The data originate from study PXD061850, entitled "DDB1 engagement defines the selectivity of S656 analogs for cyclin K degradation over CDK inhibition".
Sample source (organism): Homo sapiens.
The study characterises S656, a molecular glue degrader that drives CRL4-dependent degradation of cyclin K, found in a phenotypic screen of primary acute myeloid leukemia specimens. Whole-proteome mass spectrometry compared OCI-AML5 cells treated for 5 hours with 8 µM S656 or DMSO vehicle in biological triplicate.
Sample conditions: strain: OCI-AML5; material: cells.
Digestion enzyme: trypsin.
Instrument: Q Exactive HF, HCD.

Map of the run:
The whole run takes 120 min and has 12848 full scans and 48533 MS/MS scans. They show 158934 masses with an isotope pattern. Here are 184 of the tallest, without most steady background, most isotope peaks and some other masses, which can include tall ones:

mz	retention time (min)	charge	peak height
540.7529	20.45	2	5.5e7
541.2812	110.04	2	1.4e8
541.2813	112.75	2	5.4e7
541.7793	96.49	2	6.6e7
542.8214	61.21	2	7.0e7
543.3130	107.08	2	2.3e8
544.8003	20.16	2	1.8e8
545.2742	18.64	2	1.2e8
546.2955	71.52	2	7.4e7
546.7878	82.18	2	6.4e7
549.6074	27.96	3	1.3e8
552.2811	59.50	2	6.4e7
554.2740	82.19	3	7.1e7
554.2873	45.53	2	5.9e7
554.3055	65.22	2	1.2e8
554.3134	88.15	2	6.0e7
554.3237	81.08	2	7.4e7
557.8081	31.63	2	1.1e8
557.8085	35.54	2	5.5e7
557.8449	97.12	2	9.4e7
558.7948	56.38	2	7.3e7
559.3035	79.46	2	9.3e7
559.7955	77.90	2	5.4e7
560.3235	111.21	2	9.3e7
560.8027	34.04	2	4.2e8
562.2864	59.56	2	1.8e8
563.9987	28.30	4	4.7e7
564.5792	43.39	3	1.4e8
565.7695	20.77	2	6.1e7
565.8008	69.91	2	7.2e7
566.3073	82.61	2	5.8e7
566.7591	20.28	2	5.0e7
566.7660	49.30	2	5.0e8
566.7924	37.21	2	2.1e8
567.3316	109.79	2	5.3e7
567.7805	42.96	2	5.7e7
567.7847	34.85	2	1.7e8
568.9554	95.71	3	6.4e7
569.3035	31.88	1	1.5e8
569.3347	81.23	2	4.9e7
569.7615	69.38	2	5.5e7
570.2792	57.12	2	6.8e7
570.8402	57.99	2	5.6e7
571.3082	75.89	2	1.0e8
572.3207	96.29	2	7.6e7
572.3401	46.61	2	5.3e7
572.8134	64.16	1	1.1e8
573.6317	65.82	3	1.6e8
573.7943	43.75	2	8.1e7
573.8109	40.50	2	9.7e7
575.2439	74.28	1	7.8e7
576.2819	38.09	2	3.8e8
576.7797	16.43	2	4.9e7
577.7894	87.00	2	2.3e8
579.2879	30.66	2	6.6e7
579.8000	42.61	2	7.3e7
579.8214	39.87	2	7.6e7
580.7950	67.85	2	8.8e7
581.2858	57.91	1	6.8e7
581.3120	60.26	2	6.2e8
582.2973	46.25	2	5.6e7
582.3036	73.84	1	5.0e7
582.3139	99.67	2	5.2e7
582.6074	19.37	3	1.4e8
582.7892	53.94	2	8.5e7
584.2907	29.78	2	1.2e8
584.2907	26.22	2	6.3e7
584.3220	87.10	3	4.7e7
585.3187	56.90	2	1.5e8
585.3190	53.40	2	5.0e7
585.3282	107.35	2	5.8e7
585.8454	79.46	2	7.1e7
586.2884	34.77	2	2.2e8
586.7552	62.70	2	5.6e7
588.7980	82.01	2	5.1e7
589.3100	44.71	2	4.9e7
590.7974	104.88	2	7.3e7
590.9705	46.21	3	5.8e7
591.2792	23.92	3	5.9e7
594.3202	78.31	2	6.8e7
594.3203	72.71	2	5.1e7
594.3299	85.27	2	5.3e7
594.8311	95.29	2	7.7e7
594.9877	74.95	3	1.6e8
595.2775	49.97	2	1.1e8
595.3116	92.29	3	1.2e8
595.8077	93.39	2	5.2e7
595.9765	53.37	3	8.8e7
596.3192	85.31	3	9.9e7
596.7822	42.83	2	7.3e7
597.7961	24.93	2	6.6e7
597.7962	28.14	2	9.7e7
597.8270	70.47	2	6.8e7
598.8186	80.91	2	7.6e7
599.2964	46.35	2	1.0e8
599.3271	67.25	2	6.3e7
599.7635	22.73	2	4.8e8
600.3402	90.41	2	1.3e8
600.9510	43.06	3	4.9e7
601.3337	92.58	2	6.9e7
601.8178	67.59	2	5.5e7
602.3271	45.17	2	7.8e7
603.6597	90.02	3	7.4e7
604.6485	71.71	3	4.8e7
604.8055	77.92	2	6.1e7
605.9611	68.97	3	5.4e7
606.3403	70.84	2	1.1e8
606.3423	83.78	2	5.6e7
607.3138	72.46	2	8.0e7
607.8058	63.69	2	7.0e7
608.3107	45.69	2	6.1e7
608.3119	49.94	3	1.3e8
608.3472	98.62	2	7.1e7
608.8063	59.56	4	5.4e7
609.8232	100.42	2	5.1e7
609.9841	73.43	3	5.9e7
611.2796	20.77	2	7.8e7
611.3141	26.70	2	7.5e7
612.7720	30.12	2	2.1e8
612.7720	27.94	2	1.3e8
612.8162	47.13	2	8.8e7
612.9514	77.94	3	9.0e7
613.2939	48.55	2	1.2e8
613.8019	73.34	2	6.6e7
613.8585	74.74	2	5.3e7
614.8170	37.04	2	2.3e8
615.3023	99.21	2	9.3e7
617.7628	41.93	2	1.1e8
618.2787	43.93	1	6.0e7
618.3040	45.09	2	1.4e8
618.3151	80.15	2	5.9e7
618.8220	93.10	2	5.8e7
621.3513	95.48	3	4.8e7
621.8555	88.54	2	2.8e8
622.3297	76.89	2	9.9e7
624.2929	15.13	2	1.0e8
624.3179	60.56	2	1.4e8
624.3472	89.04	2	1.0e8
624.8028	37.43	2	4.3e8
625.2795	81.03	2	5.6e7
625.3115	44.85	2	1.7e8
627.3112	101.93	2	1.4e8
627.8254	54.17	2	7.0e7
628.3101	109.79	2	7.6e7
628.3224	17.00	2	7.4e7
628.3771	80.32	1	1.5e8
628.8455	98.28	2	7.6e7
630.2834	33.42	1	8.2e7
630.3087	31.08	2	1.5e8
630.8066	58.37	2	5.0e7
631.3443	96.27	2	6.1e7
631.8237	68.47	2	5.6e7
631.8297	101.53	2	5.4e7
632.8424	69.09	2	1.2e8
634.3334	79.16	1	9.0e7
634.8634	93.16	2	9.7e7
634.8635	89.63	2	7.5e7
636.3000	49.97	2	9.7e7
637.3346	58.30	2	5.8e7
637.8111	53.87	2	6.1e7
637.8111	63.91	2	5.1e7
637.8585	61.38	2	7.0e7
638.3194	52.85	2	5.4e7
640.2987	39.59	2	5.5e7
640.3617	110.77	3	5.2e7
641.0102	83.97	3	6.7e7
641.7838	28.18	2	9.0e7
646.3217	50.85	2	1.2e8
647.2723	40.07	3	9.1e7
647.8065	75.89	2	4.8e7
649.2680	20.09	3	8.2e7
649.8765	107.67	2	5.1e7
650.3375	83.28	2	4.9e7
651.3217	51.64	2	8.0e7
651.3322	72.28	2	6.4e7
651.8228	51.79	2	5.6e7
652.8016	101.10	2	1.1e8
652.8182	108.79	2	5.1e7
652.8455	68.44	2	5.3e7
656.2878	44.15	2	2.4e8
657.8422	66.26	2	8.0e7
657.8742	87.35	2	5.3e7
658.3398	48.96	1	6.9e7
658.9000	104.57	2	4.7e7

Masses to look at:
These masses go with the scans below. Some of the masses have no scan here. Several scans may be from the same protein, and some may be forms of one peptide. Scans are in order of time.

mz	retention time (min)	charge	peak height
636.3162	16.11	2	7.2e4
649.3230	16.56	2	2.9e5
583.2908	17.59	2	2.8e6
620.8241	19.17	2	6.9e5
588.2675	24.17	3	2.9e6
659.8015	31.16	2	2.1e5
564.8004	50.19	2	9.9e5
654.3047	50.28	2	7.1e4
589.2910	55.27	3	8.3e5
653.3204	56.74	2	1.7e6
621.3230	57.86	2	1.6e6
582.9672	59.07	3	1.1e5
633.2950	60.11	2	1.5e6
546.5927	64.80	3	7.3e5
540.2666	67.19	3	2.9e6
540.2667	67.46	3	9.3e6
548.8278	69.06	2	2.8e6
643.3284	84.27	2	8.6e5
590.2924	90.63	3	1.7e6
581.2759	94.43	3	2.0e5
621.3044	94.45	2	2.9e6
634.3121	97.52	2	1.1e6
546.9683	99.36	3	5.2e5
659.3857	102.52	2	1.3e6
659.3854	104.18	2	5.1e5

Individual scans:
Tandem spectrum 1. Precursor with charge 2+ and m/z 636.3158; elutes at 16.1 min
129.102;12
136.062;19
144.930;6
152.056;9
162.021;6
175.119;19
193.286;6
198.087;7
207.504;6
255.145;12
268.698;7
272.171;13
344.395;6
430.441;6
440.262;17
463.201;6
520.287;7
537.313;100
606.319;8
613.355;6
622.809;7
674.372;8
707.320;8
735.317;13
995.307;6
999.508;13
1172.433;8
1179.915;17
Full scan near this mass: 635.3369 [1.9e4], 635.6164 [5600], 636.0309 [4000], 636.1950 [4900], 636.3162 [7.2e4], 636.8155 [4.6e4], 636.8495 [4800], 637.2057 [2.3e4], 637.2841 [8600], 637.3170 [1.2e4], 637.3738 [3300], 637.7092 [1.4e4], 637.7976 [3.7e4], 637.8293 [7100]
Fragment assignments:
y1: 175.119
y2-NH3: 255.145
y2: 272.171
y4: 440.262
y5-NH3: 520.287
y5: 537.313
y6: 674.372
a9: 707.320
b9: 735.317
y10: 999.508
Proposed peptide: GGGTGGPNHPPAPR - highly likely

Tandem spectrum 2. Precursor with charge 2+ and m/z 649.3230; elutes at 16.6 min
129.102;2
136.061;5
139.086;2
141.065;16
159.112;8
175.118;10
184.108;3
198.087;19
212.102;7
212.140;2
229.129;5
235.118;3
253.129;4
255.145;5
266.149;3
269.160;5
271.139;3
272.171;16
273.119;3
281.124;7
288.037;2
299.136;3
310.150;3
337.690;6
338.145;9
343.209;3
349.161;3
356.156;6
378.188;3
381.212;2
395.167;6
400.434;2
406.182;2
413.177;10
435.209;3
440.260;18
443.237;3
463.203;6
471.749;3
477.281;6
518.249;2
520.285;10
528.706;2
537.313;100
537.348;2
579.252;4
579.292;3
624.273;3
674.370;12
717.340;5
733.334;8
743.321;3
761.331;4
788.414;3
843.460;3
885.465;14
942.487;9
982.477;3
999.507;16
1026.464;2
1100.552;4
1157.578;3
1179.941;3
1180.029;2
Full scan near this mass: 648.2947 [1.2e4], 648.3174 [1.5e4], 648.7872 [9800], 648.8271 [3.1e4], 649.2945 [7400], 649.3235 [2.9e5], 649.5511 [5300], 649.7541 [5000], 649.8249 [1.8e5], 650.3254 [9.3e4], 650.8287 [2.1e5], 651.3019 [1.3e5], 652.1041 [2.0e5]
Compared with scan 1, this peptide measures about 26.01 Da heavier. Shared peaks include scan 1's y1, y2, y4, y5, y6 and y10. Shifted by that mass: scan 1's b9 to 761.331.
Fragment assignments:
b2: 141.065
y1: 175.118
int(PN-CO): 184.108
b3: 198.087
int(PN): 212.102
int(HP): 235.118
y2-NH3: 255.145
int(PPA): 266.149
a4: 271.139
y2: 272.171
int(GGTG): 273.119
b4-H2O: 281.124
b4: 299.136
b5-H2O: 338.145
y3: 343.209
int(PNH): 349.161
b5: 356.156
b6-H2O: 395.167
int(GPNH): 406.182
b6: 413.177
y4: 440.260
y8^2+: 443.237
y9^2+: 471.749
y5-NH3: 520.285
y5: 537.313
y12^2+: 579.292
b8: 624.273
y6: 674.370
a9: 733.334
b9-H2O: 743.321
b9: 761.331
y7: 788.414
y8: 885.465
y9: 942.487
y10-NH3: 982.477
y10: 999.507
b12: 1026.464
y11: 1100.552
y12: 1157.578
Proposed peptide: [Delta:H(2)C(2)]-GGGTGGPNHPPAPR - highly likely

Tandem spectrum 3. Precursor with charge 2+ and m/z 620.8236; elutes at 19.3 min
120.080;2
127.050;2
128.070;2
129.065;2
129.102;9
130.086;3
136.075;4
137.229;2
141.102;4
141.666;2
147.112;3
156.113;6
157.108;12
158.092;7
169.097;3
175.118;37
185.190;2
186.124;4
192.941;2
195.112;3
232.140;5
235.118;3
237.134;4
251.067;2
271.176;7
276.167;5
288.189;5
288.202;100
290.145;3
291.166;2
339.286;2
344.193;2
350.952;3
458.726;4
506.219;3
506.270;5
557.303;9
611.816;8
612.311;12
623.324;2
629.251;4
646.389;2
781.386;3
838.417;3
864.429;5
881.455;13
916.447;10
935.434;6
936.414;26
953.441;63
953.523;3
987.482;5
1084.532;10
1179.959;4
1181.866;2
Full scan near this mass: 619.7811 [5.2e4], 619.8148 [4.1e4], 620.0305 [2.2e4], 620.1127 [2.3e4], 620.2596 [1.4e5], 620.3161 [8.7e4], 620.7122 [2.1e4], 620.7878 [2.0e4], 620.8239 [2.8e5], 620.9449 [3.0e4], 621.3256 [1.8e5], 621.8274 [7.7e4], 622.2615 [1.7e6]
Fragment assignments:
int(GA): 129.065
int(PA-CO): 141.102
y1-H2O: 157.108
y1-NH3: 158.092
int(PA): 169.097
y1: 175.118
b2-NH3: 237.134
y2-NH3: 271.176
y2: 288.202
y10^2+: 458.726
p-H2O^2+: 611.816
p-NH3^2+: 612.311
b7: 623.324
b9: 781.386
b10: 838.417
y10: 916.447
b11-H2O: 935.434
b11-NH3: 936.414
b11: 953.441
y11: 987.482
y12: 1084.532
Proposed peptide: RPAPSGGASGDLR - almost certain

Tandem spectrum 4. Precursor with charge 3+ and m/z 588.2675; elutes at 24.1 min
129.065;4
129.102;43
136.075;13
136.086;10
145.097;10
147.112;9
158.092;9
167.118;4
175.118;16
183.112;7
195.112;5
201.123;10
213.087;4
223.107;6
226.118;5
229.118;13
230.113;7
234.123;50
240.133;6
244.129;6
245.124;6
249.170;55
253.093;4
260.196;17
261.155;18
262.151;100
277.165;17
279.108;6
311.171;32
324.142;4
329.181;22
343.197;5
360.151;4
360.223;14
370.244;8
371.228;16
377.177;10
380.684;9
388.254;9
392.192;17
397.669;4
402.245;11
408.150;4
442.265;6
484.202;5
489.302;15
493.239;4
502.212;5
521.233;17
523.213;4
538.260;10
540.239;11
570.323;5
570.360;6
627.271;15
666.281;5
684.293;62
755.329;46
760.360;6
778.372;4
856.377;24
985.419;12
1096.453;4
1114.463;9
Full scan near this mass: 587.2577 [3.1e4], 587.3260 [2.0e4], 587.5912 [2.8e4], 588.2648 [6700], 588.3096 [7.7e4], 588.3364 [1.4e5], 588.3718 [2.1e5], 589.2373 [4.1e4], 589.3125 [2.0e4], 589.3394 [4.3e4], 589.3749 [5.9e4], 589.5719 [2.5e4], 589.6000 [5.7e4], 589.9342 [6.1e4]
Fragment assignments:
int(AG): 129.065
imm Y: 136.075
y1-NH3: 158.092
y1: 175.118
int(TAG): 230.113
y2-NH3: 245.124
a2: 249.170
int(HD): 253.093
y2: 262.151
b2: 277.165
y3-NH3: 360.151
y3: 377.177
b6-H2O^2+: 380.684
b3: 392.192
a4: 493.239
int(DEKE): 502.212
b4: 521.233
y4-NH3: 523.213
y4: 540.239
y5: 627.271
y6-H2O: 666.281
y6: 684.293
y7: 755.329
b6-H2O: 760.360
b6: 778.372
y8: 856.377
y9: 985.419
y10-H2O: 1096.453
y10: 1114.463
Proposed peptide: [Delta:H(2)C(2)]-LHDEKEETAGSYDSR - highly likely

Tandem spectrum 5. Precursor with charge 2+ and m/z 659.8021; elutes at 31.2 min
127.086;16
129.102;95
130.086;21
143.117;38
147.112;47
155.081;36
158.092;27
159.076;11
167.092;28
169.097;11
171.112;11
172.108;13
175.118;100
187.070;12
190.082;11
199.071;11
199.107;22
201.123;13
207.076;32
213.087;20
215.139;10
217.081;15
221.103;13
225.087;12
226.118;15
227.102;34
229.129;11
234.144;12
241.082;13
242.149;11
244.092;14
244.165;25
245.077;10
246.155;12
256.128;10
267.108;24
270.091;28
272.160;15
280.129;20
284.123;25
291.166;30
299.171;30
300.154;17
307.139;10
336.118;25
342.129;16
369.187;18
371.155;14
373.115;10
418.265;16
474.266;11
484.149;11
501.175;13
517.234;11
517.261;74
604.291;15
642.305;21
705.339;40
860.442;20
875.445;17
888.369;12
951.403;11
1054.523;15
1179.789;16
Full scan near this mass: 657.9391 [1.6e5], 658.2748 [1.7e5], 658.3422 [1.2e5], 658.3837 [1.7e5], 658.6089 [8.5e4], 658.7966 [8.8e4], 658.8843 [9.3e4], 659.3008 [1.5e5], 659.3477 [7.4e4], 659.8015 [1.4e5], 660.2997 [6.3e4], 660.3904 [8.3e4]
Fragment assignments:
a1: 127.086
y1-H2O: 129.102
y1-NH3: 130.086
y1: 147.112
b1: 155.081
y2: 234.144
int(GIT): 272.160
int(PEG): 284.123
y3: 291.166
int(EGI): 300.154
int(SPEG): 371.155
b4-NH3: 484.149
b4: 501.175
y5: 517.261
y6: 604.291
y7: 705.339
y9: 875.445
Proposed peptide: [Delta:H(2)C(2)]-QC[Carbamidomethyl]EGITSPEGSK - highly likely

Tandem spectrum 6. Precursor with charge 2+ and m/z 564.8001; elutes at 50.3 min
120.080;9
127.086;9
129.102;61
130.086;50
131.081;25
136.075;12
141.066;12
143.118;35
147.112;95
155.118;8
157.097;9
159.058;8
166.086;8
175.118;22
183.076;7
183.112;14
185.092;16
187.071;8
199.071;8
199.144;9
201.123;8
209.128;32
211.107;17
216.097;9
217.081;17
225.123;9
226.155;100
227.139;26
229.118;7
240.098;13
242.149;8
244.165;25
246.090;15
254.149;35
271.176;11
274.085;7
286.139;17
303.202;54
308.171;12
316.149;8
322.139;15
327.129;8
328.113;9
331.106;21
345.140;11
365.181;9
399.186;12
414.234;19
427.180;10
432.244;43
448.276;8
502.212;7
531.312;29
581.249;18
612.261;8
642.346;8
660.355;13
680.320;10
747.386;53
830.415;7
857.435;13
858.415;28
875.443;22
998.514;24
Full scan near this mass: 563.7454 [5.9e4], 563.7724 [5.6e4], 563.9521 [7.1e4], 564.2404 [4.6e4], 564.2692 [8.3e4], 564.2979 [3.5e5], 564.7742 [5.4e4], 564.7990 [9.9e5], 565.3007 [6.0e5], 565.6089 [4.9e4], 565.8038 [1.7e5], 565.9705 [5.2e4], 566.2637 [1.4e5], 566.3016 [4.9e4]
Fragment assignments:
y1-H2O: 129.102
y1-NH3: 130.086
b1: 141.066
y1: 147.112
int(GV): 157.097
int(EG): 187.071
int(SE-H2O): 199.071
int(EV-CO): 201.123
int(EV-H2O): 211.107
int(QS): 216.097
int(SE): 217.081
a2: 226.155
int(EV): 229.118
int(LQ): 242.149
b2: 254.149
int(VEG): 286.139
y3: 303.202
int(SEV): 316.149
int(QSE-H2O): 327.129
int(QSE): 345.140
b3-NH3: 365.181
y4-H2O: 414.234
y4: 432.244
y5: 531.312
y6-H2O: 642.346
y6: 660.355
b6-NH3: 680.320
y7: 747.386
y8-H2O: 857.435
y8-NH3: 858.415
y8: 875.443
Proposed peptide: [Delta:H(2)C(2)]-NLQSEVEGVK - highly likely

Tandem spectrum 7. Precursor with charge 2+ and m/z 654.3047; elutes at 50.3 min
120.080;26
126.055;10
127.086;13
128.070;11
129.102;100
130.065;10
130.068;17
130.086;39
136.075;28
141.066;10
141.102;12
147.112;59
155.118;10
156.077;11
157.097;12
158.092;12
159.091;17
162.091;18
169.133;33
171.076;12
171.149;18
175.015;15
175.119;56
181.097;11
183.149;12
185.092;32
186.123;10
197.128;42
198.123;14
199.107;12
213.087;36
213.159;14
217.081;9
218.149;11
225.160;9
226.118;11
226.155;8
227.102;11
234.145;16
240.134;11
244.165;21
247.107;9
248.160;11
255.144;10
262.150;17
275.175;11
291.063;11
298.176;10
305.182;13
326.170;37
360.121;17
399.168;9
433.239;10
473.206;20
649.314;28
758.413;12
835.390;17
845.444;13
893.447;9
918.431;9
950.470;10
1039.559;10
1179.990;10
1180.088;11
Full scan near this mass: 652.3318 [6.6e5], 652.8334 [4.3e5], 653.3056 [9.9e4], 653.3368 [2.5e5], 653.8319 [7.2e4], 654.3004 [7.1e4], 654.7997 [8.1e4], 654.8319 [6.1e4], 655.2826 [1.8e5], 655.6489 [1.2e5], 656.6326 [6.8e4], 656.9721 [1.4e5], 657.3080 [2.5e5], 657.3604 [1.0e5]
Fragment assignments:
y1-H2O: 129.102
y1-NH3: 130.086
y1: 147.112
imm W: 159.091
a2: 169.133
b2: 197.128
y2: 218.149
a3: 298.176
y3: 305.182
b3: 326.170
y4: 433.239
b4: 473.206
y6: 649.314
y7: 835.390
y8-CH4SO: 918.431
Proposed peptide: [Delta:H(2)C(2)]-LGEM[Oxidation]WSEQSAK - highly likely

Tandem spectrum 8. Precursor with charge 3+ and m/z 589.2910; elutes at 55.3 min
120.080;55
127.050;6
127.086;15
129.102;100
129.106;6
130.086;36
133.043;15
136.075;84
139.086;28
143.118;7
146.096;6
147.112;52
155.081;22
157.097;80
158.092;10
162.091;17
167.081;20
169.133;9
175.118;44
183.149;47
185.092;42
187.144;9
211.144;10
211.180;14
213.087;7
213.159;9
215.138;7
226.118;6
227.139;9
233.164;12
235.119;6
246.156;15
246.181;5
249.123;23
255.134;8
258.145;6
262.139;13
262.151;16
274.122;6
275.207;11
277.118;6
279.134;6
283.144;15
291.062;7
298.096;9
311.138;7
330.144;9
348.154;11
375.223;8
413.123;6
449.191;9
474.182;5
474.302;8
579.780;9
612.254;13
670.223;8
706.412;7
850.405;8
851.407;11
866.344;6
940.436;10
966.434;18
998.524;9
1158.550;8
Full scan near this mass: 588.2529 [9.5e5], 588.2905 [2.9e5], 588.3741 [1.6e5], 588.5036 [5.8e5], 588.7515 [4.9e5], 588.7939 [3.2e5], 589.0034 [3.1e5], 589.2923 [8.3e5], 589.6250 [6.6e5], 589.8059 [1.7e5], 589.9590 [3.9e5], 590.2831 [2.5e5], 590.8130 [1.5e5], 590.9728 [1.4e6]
Fragment assignments:
imm F: 120.080
y1-H2O: 129.102
y1-NH3: 130.086
imm C(cam): 133.043
imm Y: 136.075
y1: 147.112
a2: 157.097
b2-H2O: 167.081
b2: 185.092
y2: 275.207
b3-H2O: 330.144
b3: 348.154
int(C[Carbamidomethyl]HD): 413.123
int(DQET): 474.182
y9^2+: 579.780
y8: 998.524
y9: 1158.550
Proposed peptide: [Delta:H(2)C(2)]-ASYFIC[Carbamidomethyl]HDQETIKK - less likely

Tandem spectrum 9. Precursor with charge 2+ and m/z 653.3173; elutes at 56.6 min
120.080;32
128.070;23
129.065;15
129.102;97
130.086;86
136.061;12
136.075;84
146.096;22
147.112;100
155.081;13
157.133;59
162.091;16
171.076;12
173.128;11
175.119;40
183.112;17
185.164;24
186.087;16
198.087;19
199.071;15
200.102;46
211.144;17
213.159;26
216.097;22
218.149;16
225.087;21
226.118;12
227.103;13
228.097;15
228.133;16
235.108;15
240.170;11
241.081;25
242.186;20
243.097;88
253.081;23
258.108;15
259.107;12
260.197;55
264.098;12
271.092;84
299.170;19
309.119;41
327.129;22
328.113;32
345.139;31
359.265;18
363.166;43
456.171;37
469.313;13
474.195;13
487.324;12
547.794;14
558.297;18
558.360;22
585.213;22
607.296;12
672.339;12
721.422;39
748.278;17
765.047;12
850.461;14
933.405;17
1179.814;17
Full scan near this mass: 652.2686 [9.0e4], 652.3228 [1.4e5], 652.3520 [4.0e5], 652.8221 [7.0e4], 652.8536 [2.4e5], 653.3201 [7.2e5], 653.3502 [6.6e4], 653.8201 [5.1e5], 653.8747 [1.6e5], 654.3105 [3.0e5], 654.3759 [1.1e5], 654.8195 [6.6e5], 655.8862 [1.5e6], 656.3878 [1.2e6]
Fragment assignments:
a1: 128.070
y1-H2O: 129.102
y1-NH3: 130.086
imm Y: 136.075
y1: 147.112
int(VI-CO): 185.164
int(GQ): 186.087
int(AQ): 200.102
int(VI): 213.159
int(QV): 228.133
int(YA): 235.108
y2-H2O: 242.186
a2: 243.097
b2-H2O: 253.081
int(QE): 258.108
y2: 260.197
b2: 271.092
int(AQV): 299.170
b3: 328.113
y3: 359.265
int(YAQ): 363.166
b4: 456.171
y4-H2O: 469.313
y4: 487.324
y5: 558.360
b5: 585.213
y6: 721.422
b6: 748.278
y7: 850.461
Proposed peptide: [Delta:H(2)C(2)]-EDGQEYAQVIK - highly likely

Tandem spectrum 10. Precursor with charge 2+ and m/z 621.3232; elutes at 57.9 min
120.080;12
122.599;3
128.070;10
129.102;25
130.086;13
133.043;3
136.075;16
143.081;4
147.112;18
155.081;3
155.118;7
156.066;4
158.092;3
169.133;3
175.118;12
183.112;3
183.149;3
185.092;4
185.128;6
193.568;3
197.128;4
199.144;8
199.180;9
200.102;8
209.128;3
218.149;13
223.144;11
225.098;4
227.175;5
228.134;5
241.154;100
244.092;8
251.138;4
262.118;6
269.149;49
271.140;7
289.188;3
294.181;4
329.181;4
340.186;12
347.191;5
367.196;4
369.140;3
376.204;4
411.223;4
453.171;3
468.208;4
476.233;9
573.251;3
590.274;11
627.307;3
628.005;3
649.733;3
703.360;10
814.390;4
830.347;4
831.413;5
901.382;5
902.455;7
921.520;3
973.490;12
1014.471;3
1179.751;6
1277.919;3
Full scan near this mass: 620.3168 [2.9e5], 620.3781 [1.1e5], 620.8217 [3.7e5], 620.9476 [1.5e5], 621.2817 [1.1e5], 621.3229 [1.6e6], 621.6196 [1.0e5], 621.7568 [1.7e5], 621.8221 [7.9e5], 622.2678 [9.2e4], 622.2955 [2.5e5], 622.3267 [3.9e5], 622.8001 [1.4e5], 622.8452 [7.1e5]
Fragment assignments:
a1: 128.070
y1-H2O: 129.102
y1-NH3: 130.086
int(AA): 143.081
y1: 147.112
b1: 156.066
int(LA): 185.128
int(AQ): 200.102
y2: 218.149
int(LN): 228.134
a2: 241.154
int(NE): 244.092
b2-H2O: 251.138
b2: 269.149
int(AAQ): 271.140
y3-H2O: 329.181
b3: 340.186
y3: 347.191
b4: 411.223
y4: 476.233
y5-NH3: 573.251
y5: 590.274
y6: 703.360
y7-NH3: 814.390
y7: 831.413
y8: 902.455
y9: 973.490
Proposed peptide: [Delta:H(2)C(2)]-ELAAQLNEEAK - highly likely

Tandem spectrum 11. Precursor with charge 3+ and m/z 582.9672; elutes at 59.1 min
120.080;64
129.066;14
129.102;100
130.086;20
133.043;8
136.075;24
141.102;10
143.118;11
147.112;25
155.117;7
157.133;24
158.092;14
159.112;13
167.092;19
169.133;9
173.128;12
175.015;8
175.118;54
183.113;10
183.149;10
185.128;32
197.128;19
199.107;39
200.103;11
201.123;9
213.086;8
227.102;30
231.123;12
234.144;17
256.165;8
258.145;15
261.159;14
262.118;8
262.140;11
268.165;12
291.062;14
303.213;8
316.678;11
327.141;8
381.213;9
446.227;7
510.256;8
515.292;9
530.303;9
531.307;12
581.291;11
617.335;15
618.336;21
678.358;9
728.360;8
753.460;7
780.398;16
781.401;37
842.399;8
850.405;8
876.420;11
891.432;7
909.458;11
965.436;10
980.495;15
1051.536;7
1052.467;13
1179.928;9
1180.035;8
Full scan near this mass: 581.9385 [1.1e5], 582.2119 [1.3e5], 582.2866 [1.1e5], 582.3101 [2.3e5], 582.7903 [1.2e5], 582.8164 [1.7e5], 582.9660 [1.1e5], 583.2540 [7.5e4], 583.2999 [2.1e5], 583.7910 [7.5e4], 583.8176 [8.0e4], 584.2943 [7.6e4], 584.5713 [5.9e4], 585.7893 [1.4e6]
Fragment assignments:
imm F: 120.080
y1-H2O: 129.102
y1-NH3: 130.086
y1: 147.112
b1: 155.117
y2: 234.144
b5^2+: 316.678
y3: 381.213
y4: 510.256
y5: 581.291
y6: 728.360
y7: 842.399
Proposed peptide: [Delta:H(2)C(2)]-KKHPDSSVNFAEFSK - about even

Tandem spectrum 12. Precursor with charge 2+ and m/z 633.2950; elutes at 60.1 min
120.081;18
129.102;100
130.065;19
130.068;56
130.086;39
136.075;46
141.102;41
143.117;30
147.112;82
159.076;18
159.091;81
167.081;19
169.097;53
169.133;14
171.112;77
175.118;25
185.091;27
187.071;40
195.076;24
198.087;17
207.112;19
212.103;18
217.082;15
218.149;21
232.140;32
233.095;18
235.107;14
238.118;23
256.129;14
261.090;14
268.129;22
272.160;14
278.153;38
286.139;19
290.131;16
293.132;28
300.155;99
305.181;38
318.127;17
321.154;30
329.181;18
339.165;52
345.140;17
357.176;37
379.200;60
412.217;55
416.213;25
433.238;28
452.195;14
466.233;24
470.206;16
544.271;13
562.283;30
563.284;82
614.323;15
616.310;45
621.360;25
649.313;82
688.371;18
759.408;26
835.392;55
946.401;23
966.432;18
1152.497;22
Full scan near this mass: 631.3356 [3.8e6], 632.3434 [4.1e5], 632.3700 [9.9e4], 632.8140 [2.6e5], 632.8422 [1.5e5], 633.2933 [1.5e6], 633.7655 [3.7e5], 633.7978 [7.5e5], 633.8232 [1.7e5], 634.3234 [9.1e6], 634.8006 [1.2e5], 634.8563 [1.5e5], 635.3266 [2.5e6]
Relative to scan 7, the neutral mass is about 42.02 Da lighter. Shared peaks include scan 7's y1, y2, y3, y4, y6 and y7.
Fragment assignments:
y1-H2O: 129.102
y1-NH3: 130.086
a2: 143.117
y1: 147.112
imm W: 159.091
b2: 171.112
y2: 218.149
a3: 272.160
b3: 300.155
y3: 305.181
int(SEQ): 345.140
y4-NH3: 416.213
y4: 433.238
y5-H2O: 544.271
y5: 562.283
y6: 649.313
y7: 835.392
y8: 966.432
y10: 1152.497
Proposed peptide: LGEMWSEQSAK - almost certain

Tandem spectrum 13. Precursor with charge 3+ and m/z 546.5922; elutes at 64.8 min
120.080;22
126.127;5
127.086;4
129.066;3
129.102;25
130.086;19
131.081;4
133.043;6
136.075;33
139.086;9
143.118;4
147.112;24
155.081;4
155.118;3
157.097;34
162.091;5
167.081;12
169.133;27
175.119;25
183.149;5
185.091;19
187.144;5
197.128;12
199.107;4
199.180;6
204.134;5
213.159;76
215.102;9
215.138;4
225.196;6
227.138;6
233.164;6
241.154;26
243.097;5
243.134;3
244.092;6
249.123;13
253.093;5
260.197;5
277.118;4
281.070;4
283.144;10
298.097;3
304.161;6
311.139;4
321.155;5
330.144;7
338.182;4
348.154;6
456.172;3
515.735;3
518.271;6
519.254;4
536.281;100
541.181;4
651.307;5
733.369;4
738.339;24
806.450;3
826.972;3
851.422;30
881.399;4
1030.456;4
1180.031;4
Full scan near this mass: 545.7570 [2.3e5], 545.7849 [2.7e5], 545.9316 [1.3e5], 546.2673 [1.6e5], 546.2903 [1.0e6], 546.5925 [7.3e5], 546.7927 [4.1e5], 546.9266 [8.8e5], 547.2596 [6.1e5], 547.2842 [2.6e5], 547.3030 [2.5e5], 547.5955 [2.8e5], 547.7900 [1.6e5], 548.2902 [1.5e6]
Fragment assignments:
imm F: 120.080
y1-H2O: 129.102
y1-NH3: 130.086
imm C(cam): 133.043
imm Y: 136.075
y1: 147.112
a2: 157.097
b2-H2O: 167.081
b2: 185.091
y2: 260.197
b3-H2O: 330.144
b3: 348.154
y8^2+: 515.735
int(C[Carbamidomethyl]HDQ): 541.181
y6: 733.369
y8: 1030.456
Proposed peptide: [Delta:H(2)C(2)]-ASYFIC[Carbamidomethyl]HDQETIK - highly likely

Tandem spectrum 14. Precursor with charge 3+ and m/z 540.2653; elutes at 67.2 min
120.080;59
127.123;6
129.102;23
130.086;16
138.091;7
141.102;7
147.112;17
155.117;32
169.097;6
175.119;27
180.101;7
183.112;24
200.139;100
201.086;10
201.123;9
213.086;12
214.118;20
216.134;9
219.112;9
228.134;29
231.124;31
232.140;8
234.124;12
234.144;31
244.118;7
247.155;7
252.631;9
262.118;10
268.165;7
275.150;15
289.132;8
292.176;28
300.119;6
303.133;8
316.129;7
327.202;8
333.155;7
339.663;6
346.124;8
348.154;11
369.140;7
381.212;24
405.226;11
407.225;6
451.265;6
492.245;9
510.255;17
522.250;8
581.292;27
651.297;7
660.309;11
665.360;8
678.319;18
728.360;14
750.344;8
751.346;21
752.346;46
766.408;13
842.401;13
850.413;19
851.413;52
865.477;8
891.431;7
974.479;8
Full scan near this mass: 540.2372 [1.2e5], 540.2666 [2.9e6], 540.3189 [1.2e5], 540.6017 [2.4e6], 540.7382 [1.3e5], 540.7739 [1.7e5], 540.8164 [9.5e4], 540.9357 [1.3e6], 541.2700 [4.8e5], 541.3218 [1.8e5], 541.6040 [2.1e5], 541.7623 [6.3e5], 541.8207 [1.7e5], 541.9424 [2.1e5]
Fragment assignments:
imm F: 120.080
a1: 127.123
y1-H2O: 129.102
y1-NH3: 130.086
y1: 147.112
b1: 155.117
y2-H2O: 216.134
y2: 234.144
b4-NH3^2+: 244.118
b4^2+: 252.631
b2-NH3: 275.150
b2: 292.176
int(PDS): 300.119
int(NFA): 333.155
b6^2+: 339.663
int(FAE): 348.154
y3: 381.212
y4-H2O: 492.245
y4: 510.255
y5: 581.292
b6-H2O: 660.309
b6: 678.319
y6: 728.360
y7: 842.401
b8: 891.431
Proposed peptide: [Delta:H(2)C(2)]-KHPDSSVNFAEFSK - highly likely

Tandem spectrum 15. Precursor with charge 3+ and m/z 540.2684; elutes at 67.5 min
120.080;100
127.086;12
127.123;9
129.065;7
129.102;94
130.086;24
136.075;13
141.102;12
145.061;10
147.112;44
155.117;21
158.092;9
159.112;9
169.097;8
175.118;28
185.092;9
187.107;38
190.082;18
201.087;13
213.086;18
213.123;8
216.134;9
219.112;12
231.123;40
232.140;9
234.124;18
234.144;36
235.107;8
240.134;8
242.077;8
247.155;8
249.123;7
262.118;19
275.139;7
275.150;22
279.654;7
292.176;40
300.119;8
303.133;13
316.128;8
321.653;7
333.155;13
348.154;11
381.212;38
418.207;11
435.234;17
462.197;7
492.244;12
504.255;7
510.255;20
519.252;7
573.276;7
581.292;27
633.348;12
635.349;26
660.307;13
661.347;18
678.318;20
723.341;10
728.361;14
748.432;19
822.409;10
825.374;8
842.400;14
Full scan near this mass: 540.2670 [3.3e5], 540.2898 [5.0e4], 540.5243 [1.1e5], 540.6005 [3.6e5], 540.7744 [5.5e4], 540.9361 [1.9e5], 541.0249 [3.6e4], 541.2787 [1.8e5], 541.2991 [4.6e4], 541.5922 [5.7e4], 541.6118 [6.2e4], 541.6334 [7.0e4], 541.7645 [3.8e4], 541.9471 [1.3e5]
Same precursor as scan 14 and at about the same time. The peaks in common include scan 14's b6, y1, y2, y3, y4, y5, y6 and y7.
Fragment assignments:
imm F: 120.080
a1: 127.123
y1-H2O: 129.102
y1-NH3: 130.086
y1: 147.112
b1: 155.117
int(SV-CO): 159.112
int(SV-H2O): 169.097
int(PD-CO): 185.092
int(SV): 187.107
int(AE): 201.087
int(PD): 213.086
y2-H2O: 216.134
int(FA): 219.112
int(NF-CO): 234.124
y2: 234.144
int(FS): 235.107
int(NF): 262.118
b2-NH3: 275.150
b2: 292.176
int(PDS): 300.119
int(NFA): 333.155
int(FAE): 348.154
y3: 381.212
int(NFAE): 462.197
y4-H2O: 492.244
b4: 504.255
y4: 510.255
b5-H2O: 573.276
y5: 581.292
b6-H2O: 660.307
b6: 678.318
y6: 728.361
y7-NH3: 825.374
y7: 842.400
Proposed peptide: [Delta:H(2)C(2)]-KHPDSSVNFAEFSK - highly likely

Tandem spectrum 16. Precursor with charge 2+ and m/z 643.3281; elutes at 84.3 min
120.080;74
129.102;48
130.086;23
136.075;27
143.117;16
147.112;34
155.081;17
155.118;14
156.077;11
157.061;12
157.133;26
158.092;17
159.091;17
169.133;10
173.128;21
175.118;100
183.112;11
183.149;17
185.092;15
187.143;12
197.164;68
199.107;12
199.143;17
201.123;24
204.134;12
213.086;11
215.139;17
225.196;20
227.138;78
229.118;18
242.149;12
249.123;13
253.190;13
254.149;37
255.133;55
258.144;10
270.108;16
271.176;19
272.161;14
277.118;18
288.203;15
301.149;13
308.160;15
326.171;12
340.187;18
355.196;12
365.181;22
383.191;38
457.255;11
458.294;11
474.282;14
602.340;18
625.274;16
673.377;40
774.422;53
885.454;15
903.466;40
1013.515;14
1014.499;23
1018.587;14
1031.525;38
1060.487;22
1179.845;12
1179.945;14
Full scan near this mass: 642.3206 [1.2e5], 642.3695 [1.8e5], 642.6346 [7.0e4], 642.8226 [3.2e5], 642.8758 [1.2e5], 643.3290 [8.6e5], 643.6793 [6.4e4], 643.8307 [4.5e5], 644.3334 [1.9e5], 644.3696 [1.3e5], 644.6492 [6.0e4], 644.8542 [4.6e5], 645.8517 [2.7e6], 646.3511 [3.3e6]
Fragment assignments:
y1-NH3: 158.092
imm W: 159.091
y1: 175.118
a2: 227.138
b2: 255.133
y2-NH3: 271.176
y2: 288.203
int(TAQ): 301.149
a3: 355.196
b3-H2O: 365.181
b3: 383.191
y3-NH3: 457.255
y3: 474.282
y4: 602.340
y5: 673.377
y6: 774.422
y7-H2O: 885.454
y7: 903.466
y8-H2O: 1013.515
y8-NH3: 1014.499
y8: 1031.525
Proposed peptide: [Delta:H(2)C(2)]-LDQETAQWLR - highly likely

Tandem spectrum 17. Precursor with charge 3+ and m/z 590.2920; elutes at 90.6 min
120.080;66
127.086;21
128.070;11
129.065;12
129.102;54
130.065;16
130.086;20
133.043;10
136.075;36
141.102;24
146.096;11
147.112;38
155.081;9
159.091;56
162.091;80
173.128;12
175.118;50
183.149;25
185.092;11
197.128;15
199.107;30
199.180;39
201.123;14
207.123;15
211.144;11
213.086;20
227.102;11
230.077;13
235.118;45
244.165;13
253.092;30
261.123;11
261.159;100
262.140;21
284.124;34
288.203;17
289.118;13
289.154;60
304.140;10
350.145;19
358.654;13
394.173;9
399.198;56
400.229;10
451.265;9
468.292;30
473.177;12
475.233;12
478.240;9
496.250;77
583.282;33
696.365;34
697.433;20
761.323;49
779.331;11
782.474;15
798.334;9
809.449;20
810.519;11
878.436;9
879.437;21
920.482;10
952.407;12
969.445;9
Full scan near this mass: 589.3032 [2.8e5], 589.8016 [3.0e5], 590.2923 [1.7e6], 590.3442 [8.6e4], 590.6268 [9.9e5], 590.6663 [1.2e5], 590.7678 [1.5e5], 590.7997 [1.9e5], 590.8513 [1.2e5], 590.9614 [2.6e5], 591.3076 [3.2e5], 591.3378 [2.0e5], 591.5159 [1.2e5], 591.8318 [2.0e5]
Fragment assignments:
y1-H2O: 129.102
y1-NH3: 130.086
imm Y: 136.075
y1: 147.112
imm W: 159.091
a2: 261.159
y2: 262.140
b2: 289.154
int(PHD): 350.145
y3: 399.198
int(WDNG): 473.177
b3: 475.233
y4-H2O: 478.240
y4: 496.250
y5: 583.282
y6: 696.365
b6: 761.323
y7: 809.449
y8-NH3: 920.482
Proposed peptide: [Delta:H(2)C(2)]-VYWDNGAQIISPHDK - highly likely

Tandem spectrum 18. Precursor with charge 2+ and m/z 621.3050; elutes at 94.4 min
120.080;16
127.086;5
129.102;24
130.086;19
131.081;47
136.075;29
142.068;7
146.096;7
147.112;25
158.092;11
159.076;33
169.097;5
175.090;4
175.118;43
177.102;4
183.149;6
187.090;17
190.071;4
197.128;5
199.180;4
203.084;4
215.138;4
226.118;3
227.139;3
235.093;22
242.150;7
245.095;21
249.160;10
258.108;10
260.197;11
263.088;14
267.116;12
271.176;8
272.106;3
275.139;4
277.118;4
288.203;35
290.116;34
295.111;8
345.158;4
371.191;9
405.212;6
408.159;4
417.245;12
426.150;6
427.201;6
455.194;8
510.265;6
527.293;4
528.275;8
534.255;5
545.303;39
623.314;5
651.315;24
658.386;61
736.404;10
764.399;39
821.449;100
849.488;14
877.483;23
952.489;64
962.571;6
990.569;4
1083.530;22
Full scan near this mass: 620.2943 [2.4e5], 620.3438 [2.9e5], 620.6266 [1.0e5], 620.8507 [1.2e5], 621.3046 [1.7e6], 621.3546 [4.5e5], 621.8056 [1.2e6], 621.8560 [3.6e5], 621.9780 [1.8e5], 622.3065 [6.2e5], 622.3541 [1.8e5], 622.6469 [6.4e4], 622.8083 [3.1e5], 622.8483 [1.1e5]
Fragment assignments:
a2: 131.081
imm Y: 136.075
y1-NH3: 158.092
b2: 159.076
int(AM-CO): 175.090
y1: 175.118
int(AM): 203.084
int(MM-CO): 235.093
int(IQ): 242.150
int(QE): 258.108
int(MM): 263.088
int(MY-CO): 267.116
y2-NH3: 271.176
b3-H2O: 272.106
y2: 288.203
b3: 290.116
int(MY): 295.111
int(IQE): 371.191
int(YIQ): 405.212
y3: 417.245
int(MMY): 426.150
y4-H2O: 527.293
y4-NH3: 528.275
int(YIQE): 534.255
y4: 545.303
y5: 658.386
y6: 821.449
y7: 952.489
y8: 1083.530
Proposed peptide: SAMMYIQELR - almost certain

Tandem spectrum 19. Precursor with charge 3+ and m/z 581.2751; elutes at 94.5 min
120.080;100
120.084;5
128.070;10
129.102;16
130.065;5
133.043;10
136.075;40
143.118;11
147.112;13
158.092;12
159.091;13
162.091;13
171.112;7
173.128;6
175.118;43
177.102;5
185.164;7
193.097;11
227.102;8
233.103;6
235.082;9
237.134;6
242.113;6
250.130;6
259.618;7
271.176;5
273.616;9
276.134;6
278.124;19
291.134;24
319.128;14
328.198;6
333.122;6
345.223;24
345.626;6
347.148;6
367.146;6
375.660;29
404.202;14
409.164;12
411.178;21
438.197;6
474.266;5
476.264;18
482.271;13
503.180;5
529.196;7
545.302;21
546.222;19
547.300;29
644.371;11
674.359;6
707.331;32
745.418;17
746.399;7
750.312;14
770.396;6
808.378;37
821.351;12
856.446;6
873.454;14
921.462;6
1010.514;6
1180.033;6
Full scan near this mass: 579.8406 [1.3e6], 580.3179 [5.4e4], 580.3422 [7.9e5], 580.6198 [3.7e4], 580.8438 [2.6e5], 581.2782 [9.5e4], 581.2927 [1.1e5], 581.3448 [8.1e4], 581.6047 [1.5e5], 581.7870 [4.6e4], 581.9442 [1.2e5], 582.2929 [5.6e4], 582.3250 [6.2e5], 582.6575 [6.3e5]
Fragment assignments:
imm F: 120.080
imm C(cam): 133.043
int(GI-CO): 143.118
y1-NH3: 158.092
int(GI): 171.112
y1: 175.118
a2: 250.130
y2-NH3: 271.176
b4^2+: 273.616
int(FGA): 276.134
b2: 278.124
y3-NH3: 328.198
int(TC[Carbamidomethyl]A): 333.122
y3: 345.223
b5^2+: 347.148
b6-NH3^2+: 367.146
b6^2+: 375.660
b3: 409.164
b7^2+: 411.178
y4: 476.264
b4-NH3: 529.196
b4: 546.222
y5: 547.300
y6: 707.331
b6: 750.312
y7: 808.378
b7: 821.351
y8: 921.462
Proposed peptide: [Delta:H(2)C(2)]-NHMHFGAITC[Carbamidomethyl]AMGIR - highly likely

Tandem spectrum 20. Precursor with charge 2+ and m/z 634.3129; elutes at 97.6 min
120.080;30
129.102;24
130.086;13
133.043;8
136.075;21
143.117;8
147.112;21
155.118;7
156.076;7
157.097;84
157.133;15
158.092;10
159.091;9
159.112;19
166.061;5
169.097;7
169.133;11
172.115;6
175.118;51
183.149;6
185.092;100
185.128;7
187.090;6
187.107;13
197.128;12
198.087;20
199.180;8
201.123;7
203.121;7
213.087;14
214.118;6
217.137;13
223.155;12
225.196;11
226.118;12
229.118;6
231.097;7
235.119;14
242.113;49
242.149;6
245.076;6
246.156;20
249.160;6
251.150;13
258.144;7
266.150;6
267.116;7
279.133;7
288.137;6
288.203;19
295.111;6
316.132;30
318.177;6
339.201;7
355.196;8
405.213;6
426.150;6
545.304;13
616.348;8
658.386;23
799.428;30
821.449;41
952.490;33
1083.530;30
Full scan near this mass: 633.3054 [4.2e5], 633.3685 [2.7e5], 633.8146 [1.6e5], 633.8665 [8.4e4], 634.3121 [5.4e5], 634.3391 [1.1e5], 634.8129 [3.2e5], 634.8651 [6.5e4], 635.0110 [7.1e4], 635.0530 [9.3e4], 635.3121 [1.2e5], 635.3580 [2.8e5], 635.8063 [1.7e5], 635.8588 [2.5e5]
Against scan 18, the neutral mass is about 26.02 Da heavier. Shared peaks include that scan's y1, y2, y4, y5, y6, y7 and y8. Shifted by that mass: that scan's b2 to 185.092, b3 to 316.132.
Fragment assignments:
imm Y: 136.075
a2: 157.097
y1-NH3: 158.092
y1: 175.118
b2: 185.092
int(IQ): 242.149
int(MY-CO): 267.116
a3: 288.137
y2: 288.203
int(MY): 295.111
b3: 316.132
int(YIQ): 405.213
int(MMY): 426.150
y4: 545.304
y5: 658.386
y6: 821.449
y7: 952.490
y8: 1083.530
Proposed peptide: [Delta:H(2)C(2)]-SAMMYIQELR - more likely than not

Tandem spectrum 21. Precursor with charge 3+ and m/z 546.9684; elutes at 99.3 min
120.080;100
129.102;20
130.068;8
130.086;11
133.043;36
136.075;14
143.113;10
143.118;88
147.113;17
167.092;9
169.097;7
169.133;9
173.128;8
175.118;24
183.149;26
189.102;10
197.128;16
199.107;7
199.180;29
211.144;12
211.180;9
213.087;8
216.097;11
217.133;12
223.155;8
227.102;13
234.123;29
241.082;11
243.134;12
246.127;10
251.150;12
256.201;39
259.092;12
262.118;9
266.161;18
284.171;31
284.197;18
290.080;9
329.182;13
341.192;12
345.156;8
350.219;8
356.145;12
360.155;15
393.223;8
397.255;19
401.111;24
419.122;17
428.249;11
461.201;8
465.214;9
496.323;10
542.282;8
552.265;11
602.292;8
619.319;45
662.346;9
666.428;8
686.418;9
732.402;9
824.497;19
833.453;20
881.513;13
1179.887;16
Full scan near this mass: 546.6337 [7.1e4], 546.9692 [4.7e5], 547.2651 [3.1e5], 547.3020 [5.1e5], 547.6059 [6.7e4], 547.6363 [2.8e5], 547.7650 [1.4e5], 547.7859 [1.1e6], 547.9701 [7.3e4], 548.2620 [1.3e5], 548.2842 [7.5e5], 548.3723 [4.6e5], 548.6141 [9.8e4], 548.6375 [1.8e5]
Fragment assignments:
y1-H2O: 129.102
y1-NH3: 130.086
imm C(cam): 133.043
a1: 143.118
y1: 147.113
a2: 256.201
y2-H2O: 266.161
y2: 284.171
b2: 284.197
int(ISQ): 329.182
int(VLH): 350.219
y3: 397.255
int(EEC[Carbamidomethyl]-H2O): 401.111
int(EEC[Carbamidomethyl]): 419.122
int(SQIV): 428.249
y4: 496.323
b4: 542.282
y7: 824.497
Proposed peptide: [Carbamidomethyl]-LIEEC[Carbamidomethyl]ISQIVLHK - more likely than not

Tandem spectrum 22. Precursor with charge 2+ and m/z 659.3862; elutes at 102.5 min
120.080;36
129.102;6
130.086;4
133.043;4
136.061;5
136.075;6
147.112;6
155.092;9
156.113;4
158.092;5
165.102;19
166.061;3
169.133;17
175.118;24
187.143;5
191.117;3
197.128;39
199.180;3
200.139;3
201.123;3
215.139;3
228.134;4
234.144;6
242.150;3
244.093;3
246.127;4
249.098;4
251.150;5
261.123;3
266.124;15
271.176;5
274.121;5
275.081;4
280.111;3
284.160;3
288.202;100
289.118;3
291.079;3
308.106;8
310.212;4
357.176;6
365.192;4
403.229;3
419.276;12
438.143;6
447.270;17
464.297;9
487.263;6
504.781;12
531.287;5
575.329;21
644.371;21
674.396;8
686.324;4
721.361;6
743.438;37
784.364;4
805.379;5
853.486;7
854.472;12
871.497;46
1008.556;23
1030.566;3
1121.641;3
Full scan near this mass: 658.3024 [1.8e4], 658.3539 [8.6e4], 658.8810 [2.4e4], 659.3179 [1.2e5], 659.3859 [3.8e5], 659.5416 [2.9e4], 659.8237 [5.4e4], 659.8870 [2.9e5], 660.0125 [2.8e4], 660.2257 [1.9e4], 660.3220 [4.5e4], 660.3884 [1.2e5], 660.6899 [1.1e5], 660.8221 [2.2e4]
Fragment assignments:
y1-NH3: 158.092
a2: 169.133
y1: 175.118
b2: 197.128
int(QV-CO): 200.139
int(QV): 228.134
int(LQ): 242.150
int(QD): 244.093
int(LH): 251.150
int(HQ): 266.124
y2-NH3: 271.176
y2: 288.202
b3: 310.212
int(LQD): 357.176
int(HQV): 365.192
y3: 403.229
a4: 419.276
b4: 447.270
y8^2+: 504.781
y4: 531.287
b5: 575.329
y5: 644.371
b6: 674.396
y6: 743.438
y7-H2O: 853.486
y7-NH3: 854.472
y7: 871.497
y8: 1008.556
b9: 1030.566
y9: 1121.641
Proposed peptide: [Delta:H(2)C(2)]-LGLHQVLQDLR - highly likely

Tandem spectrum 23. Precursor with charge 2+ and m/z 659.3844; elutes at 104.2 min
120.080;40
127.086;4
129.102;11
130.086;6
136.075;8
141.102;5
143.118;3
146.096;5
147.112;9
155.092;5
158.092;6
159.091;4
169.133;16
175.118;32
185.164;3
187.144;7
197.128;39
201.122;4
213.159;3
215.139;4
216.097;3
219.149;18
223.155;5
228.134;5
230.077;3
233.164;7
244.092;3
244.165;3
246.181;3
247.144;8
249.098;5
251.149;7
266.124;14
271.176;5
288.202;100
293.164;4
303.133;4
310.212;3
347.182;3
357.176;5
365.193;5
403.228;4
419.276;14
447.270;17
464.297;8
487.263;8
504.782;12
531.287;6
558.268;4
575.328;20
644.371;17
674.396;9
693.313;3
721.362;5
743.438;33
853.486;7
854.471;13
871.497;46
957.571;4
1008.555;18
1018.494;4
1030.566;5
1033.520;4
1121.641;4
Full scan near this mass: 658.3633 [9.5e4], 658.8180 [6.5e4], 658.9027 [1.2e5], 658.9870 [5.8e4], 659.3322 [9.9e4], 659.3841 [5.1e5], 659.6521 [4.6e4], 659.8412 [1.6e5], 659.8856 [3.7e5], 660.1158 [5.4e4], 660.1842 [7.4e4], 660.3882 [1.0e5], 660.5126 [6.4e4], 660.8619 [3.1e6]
The same precursor as scan 22, but 2 min later. The peaks in common include scan 22's y3, y4, y5, y6, y7, y8, y8^2+ and y9.
Fragment assignments:
y1-NH3: 158.092
a2: 169.133
y1: 175.118
int(VL-CO): 185.164
b2: 197.128
int(VL): 213.159
int(QD-CO): 216.097
int(LH-CO): 223.155
int(QV): 228.134
int(QD): 244.092
int(LH): 251.149
int(HQ): 266.124
y2-NH3: 271.176
y2: 288.202
b3: 310.212
int(LQD): 357.176
int(HQV): 365.193
y3: 403.228
a4: 419.276
b4: 447.270
y8^2+: 504.782
y4: 531.287
b5: 575.328
y5: 644.371
b6: 674.396
y6: 743.438
y7-H2O: 853.486
y7-NH3: 854.471
y7: 871.497
y8: 1008.555
b9: 1030.566
y9: 1121.641
Proposed peptide: [Delta:H(2)C(2)]-LGLHQVLQDLR - highly likely

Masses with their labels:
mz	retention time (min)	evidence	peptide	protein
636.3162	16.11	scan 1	GGGTGGPNHPPAPR	PRRC2A
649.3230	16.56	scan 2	[Delta:H(2)C(2)]-GGGTGGPNHPPAPR	PRRC2A
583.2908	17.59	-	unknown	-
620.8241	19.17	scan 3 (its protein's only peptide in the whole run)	RPAPSGGASGDLR	ZFP36L2 (rests on one peptide)
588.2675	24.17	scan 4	[Delta:H(2)C(2)]-LHDEKEETAGSYDSR	DIAPH1
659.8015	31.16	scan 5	[Delta:H(2)C(2)]-QC[Carbamidomethyl]EGITSPEGSK	PPME1
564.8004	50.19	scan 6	[Delta:H(2)C(2)]-NLQSEVEGVK	VAMP8
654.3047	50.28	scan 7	[Delta:H(2)C(2)]-LGEM[Oxidation]WSEQSAK	HMGB2
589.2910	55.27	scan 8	[Delta:H(2)C(2)]-ASYFIC[Carbamidomethyl]HDQETIKK (only a guess)	PGM2, if the peptide is right
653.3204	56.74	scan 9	[Delta:H(2)C(2)]-EDGQEYAQVIK	EIF1AY (or a close relative)
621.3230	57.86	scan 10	[Delta:H(2)C(2)]-ELAAQLNEEAK	SUPT16H
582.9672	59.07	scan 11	[Delta:H(2)C(2)]-KKHPDSSVNFAEFSK (uncertain)	HMGB2, if the peptide is right
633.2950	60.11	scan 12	LGEMWSEQSAK	HMGB2
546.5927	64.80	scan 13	[Delta:H(2)C(2)]-ASYFIC[Carbamidomethyl]HDQETIK	PGM2
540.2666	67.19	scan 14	[Delta:H(2)C(2)]-KHPDSSVNFAEFSK	HMGB2
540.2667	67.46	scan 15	[Delta:H(2)C(2)]-KHPDSSVNFAEFSK	HMGB2
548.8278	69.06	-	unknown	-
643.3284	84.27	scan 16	[Delta:H(2)C(2)]-LDQETAQWLR	PGM2
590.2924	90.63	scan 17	[Delta:H(2)C(2)]-VYWDNGAQIISPHDK	PGM2
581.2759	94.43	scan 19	[Delta:H(2)C(2)]-NHMHFGAITC[Carbamidomethyl]AMGIR	SUPT16H
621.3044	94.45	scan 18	SAMMYIQELR	DIAPH1
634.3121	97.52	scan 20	[Delta:H(2)C(2)]-SAMMYIQELR (uncertain)	DIAPH1, if the peptide is right
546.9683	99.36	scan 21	[Carbamidomethyl]-LIEEC[Carbamidomethyl]ISQIVLHK (uncertain)	DIAPH1, if the peptide is right
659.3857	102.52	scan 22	[Delta:H(2)C(2)]-LGLHQVLQDLR	DIAPH1
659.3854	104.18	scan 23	[Delta:H(2)C(2)]-LGLHQVLQDLR	DIAPH1

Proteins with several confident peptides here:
- Scans 4, 18, 22 and 23: 3 peptides of Protein diaphanous homolog 1 (DIAPH1, O60610). These scans cover residues 144-153, 198-212 and 341-351 of its 1272 residues. Scans 20 and 21 may belong here too.
- Scans 7, 12, 14 and 15: 2 peptides of High mobility group protein B2 (HMGB2, P26583). These scans cover residues 30-43 and 129-139 of its 209 residues. Scan 11 may belong here too.
- Scans 10 and 19: 2 peptides of FACT complex subunit SPT16 (SUPT16H, Q9Y5B9). These scans cover residues 264-278 and 480-490 of its 1047 residues.
- Scans 13, 16 and 17: 3 peptides of Phosphopentomutase (PGM2, Q96G03). These scans cover residues 15-24, 176-190 and 479-491 of its 612 residues. Scan 8 may belong here too.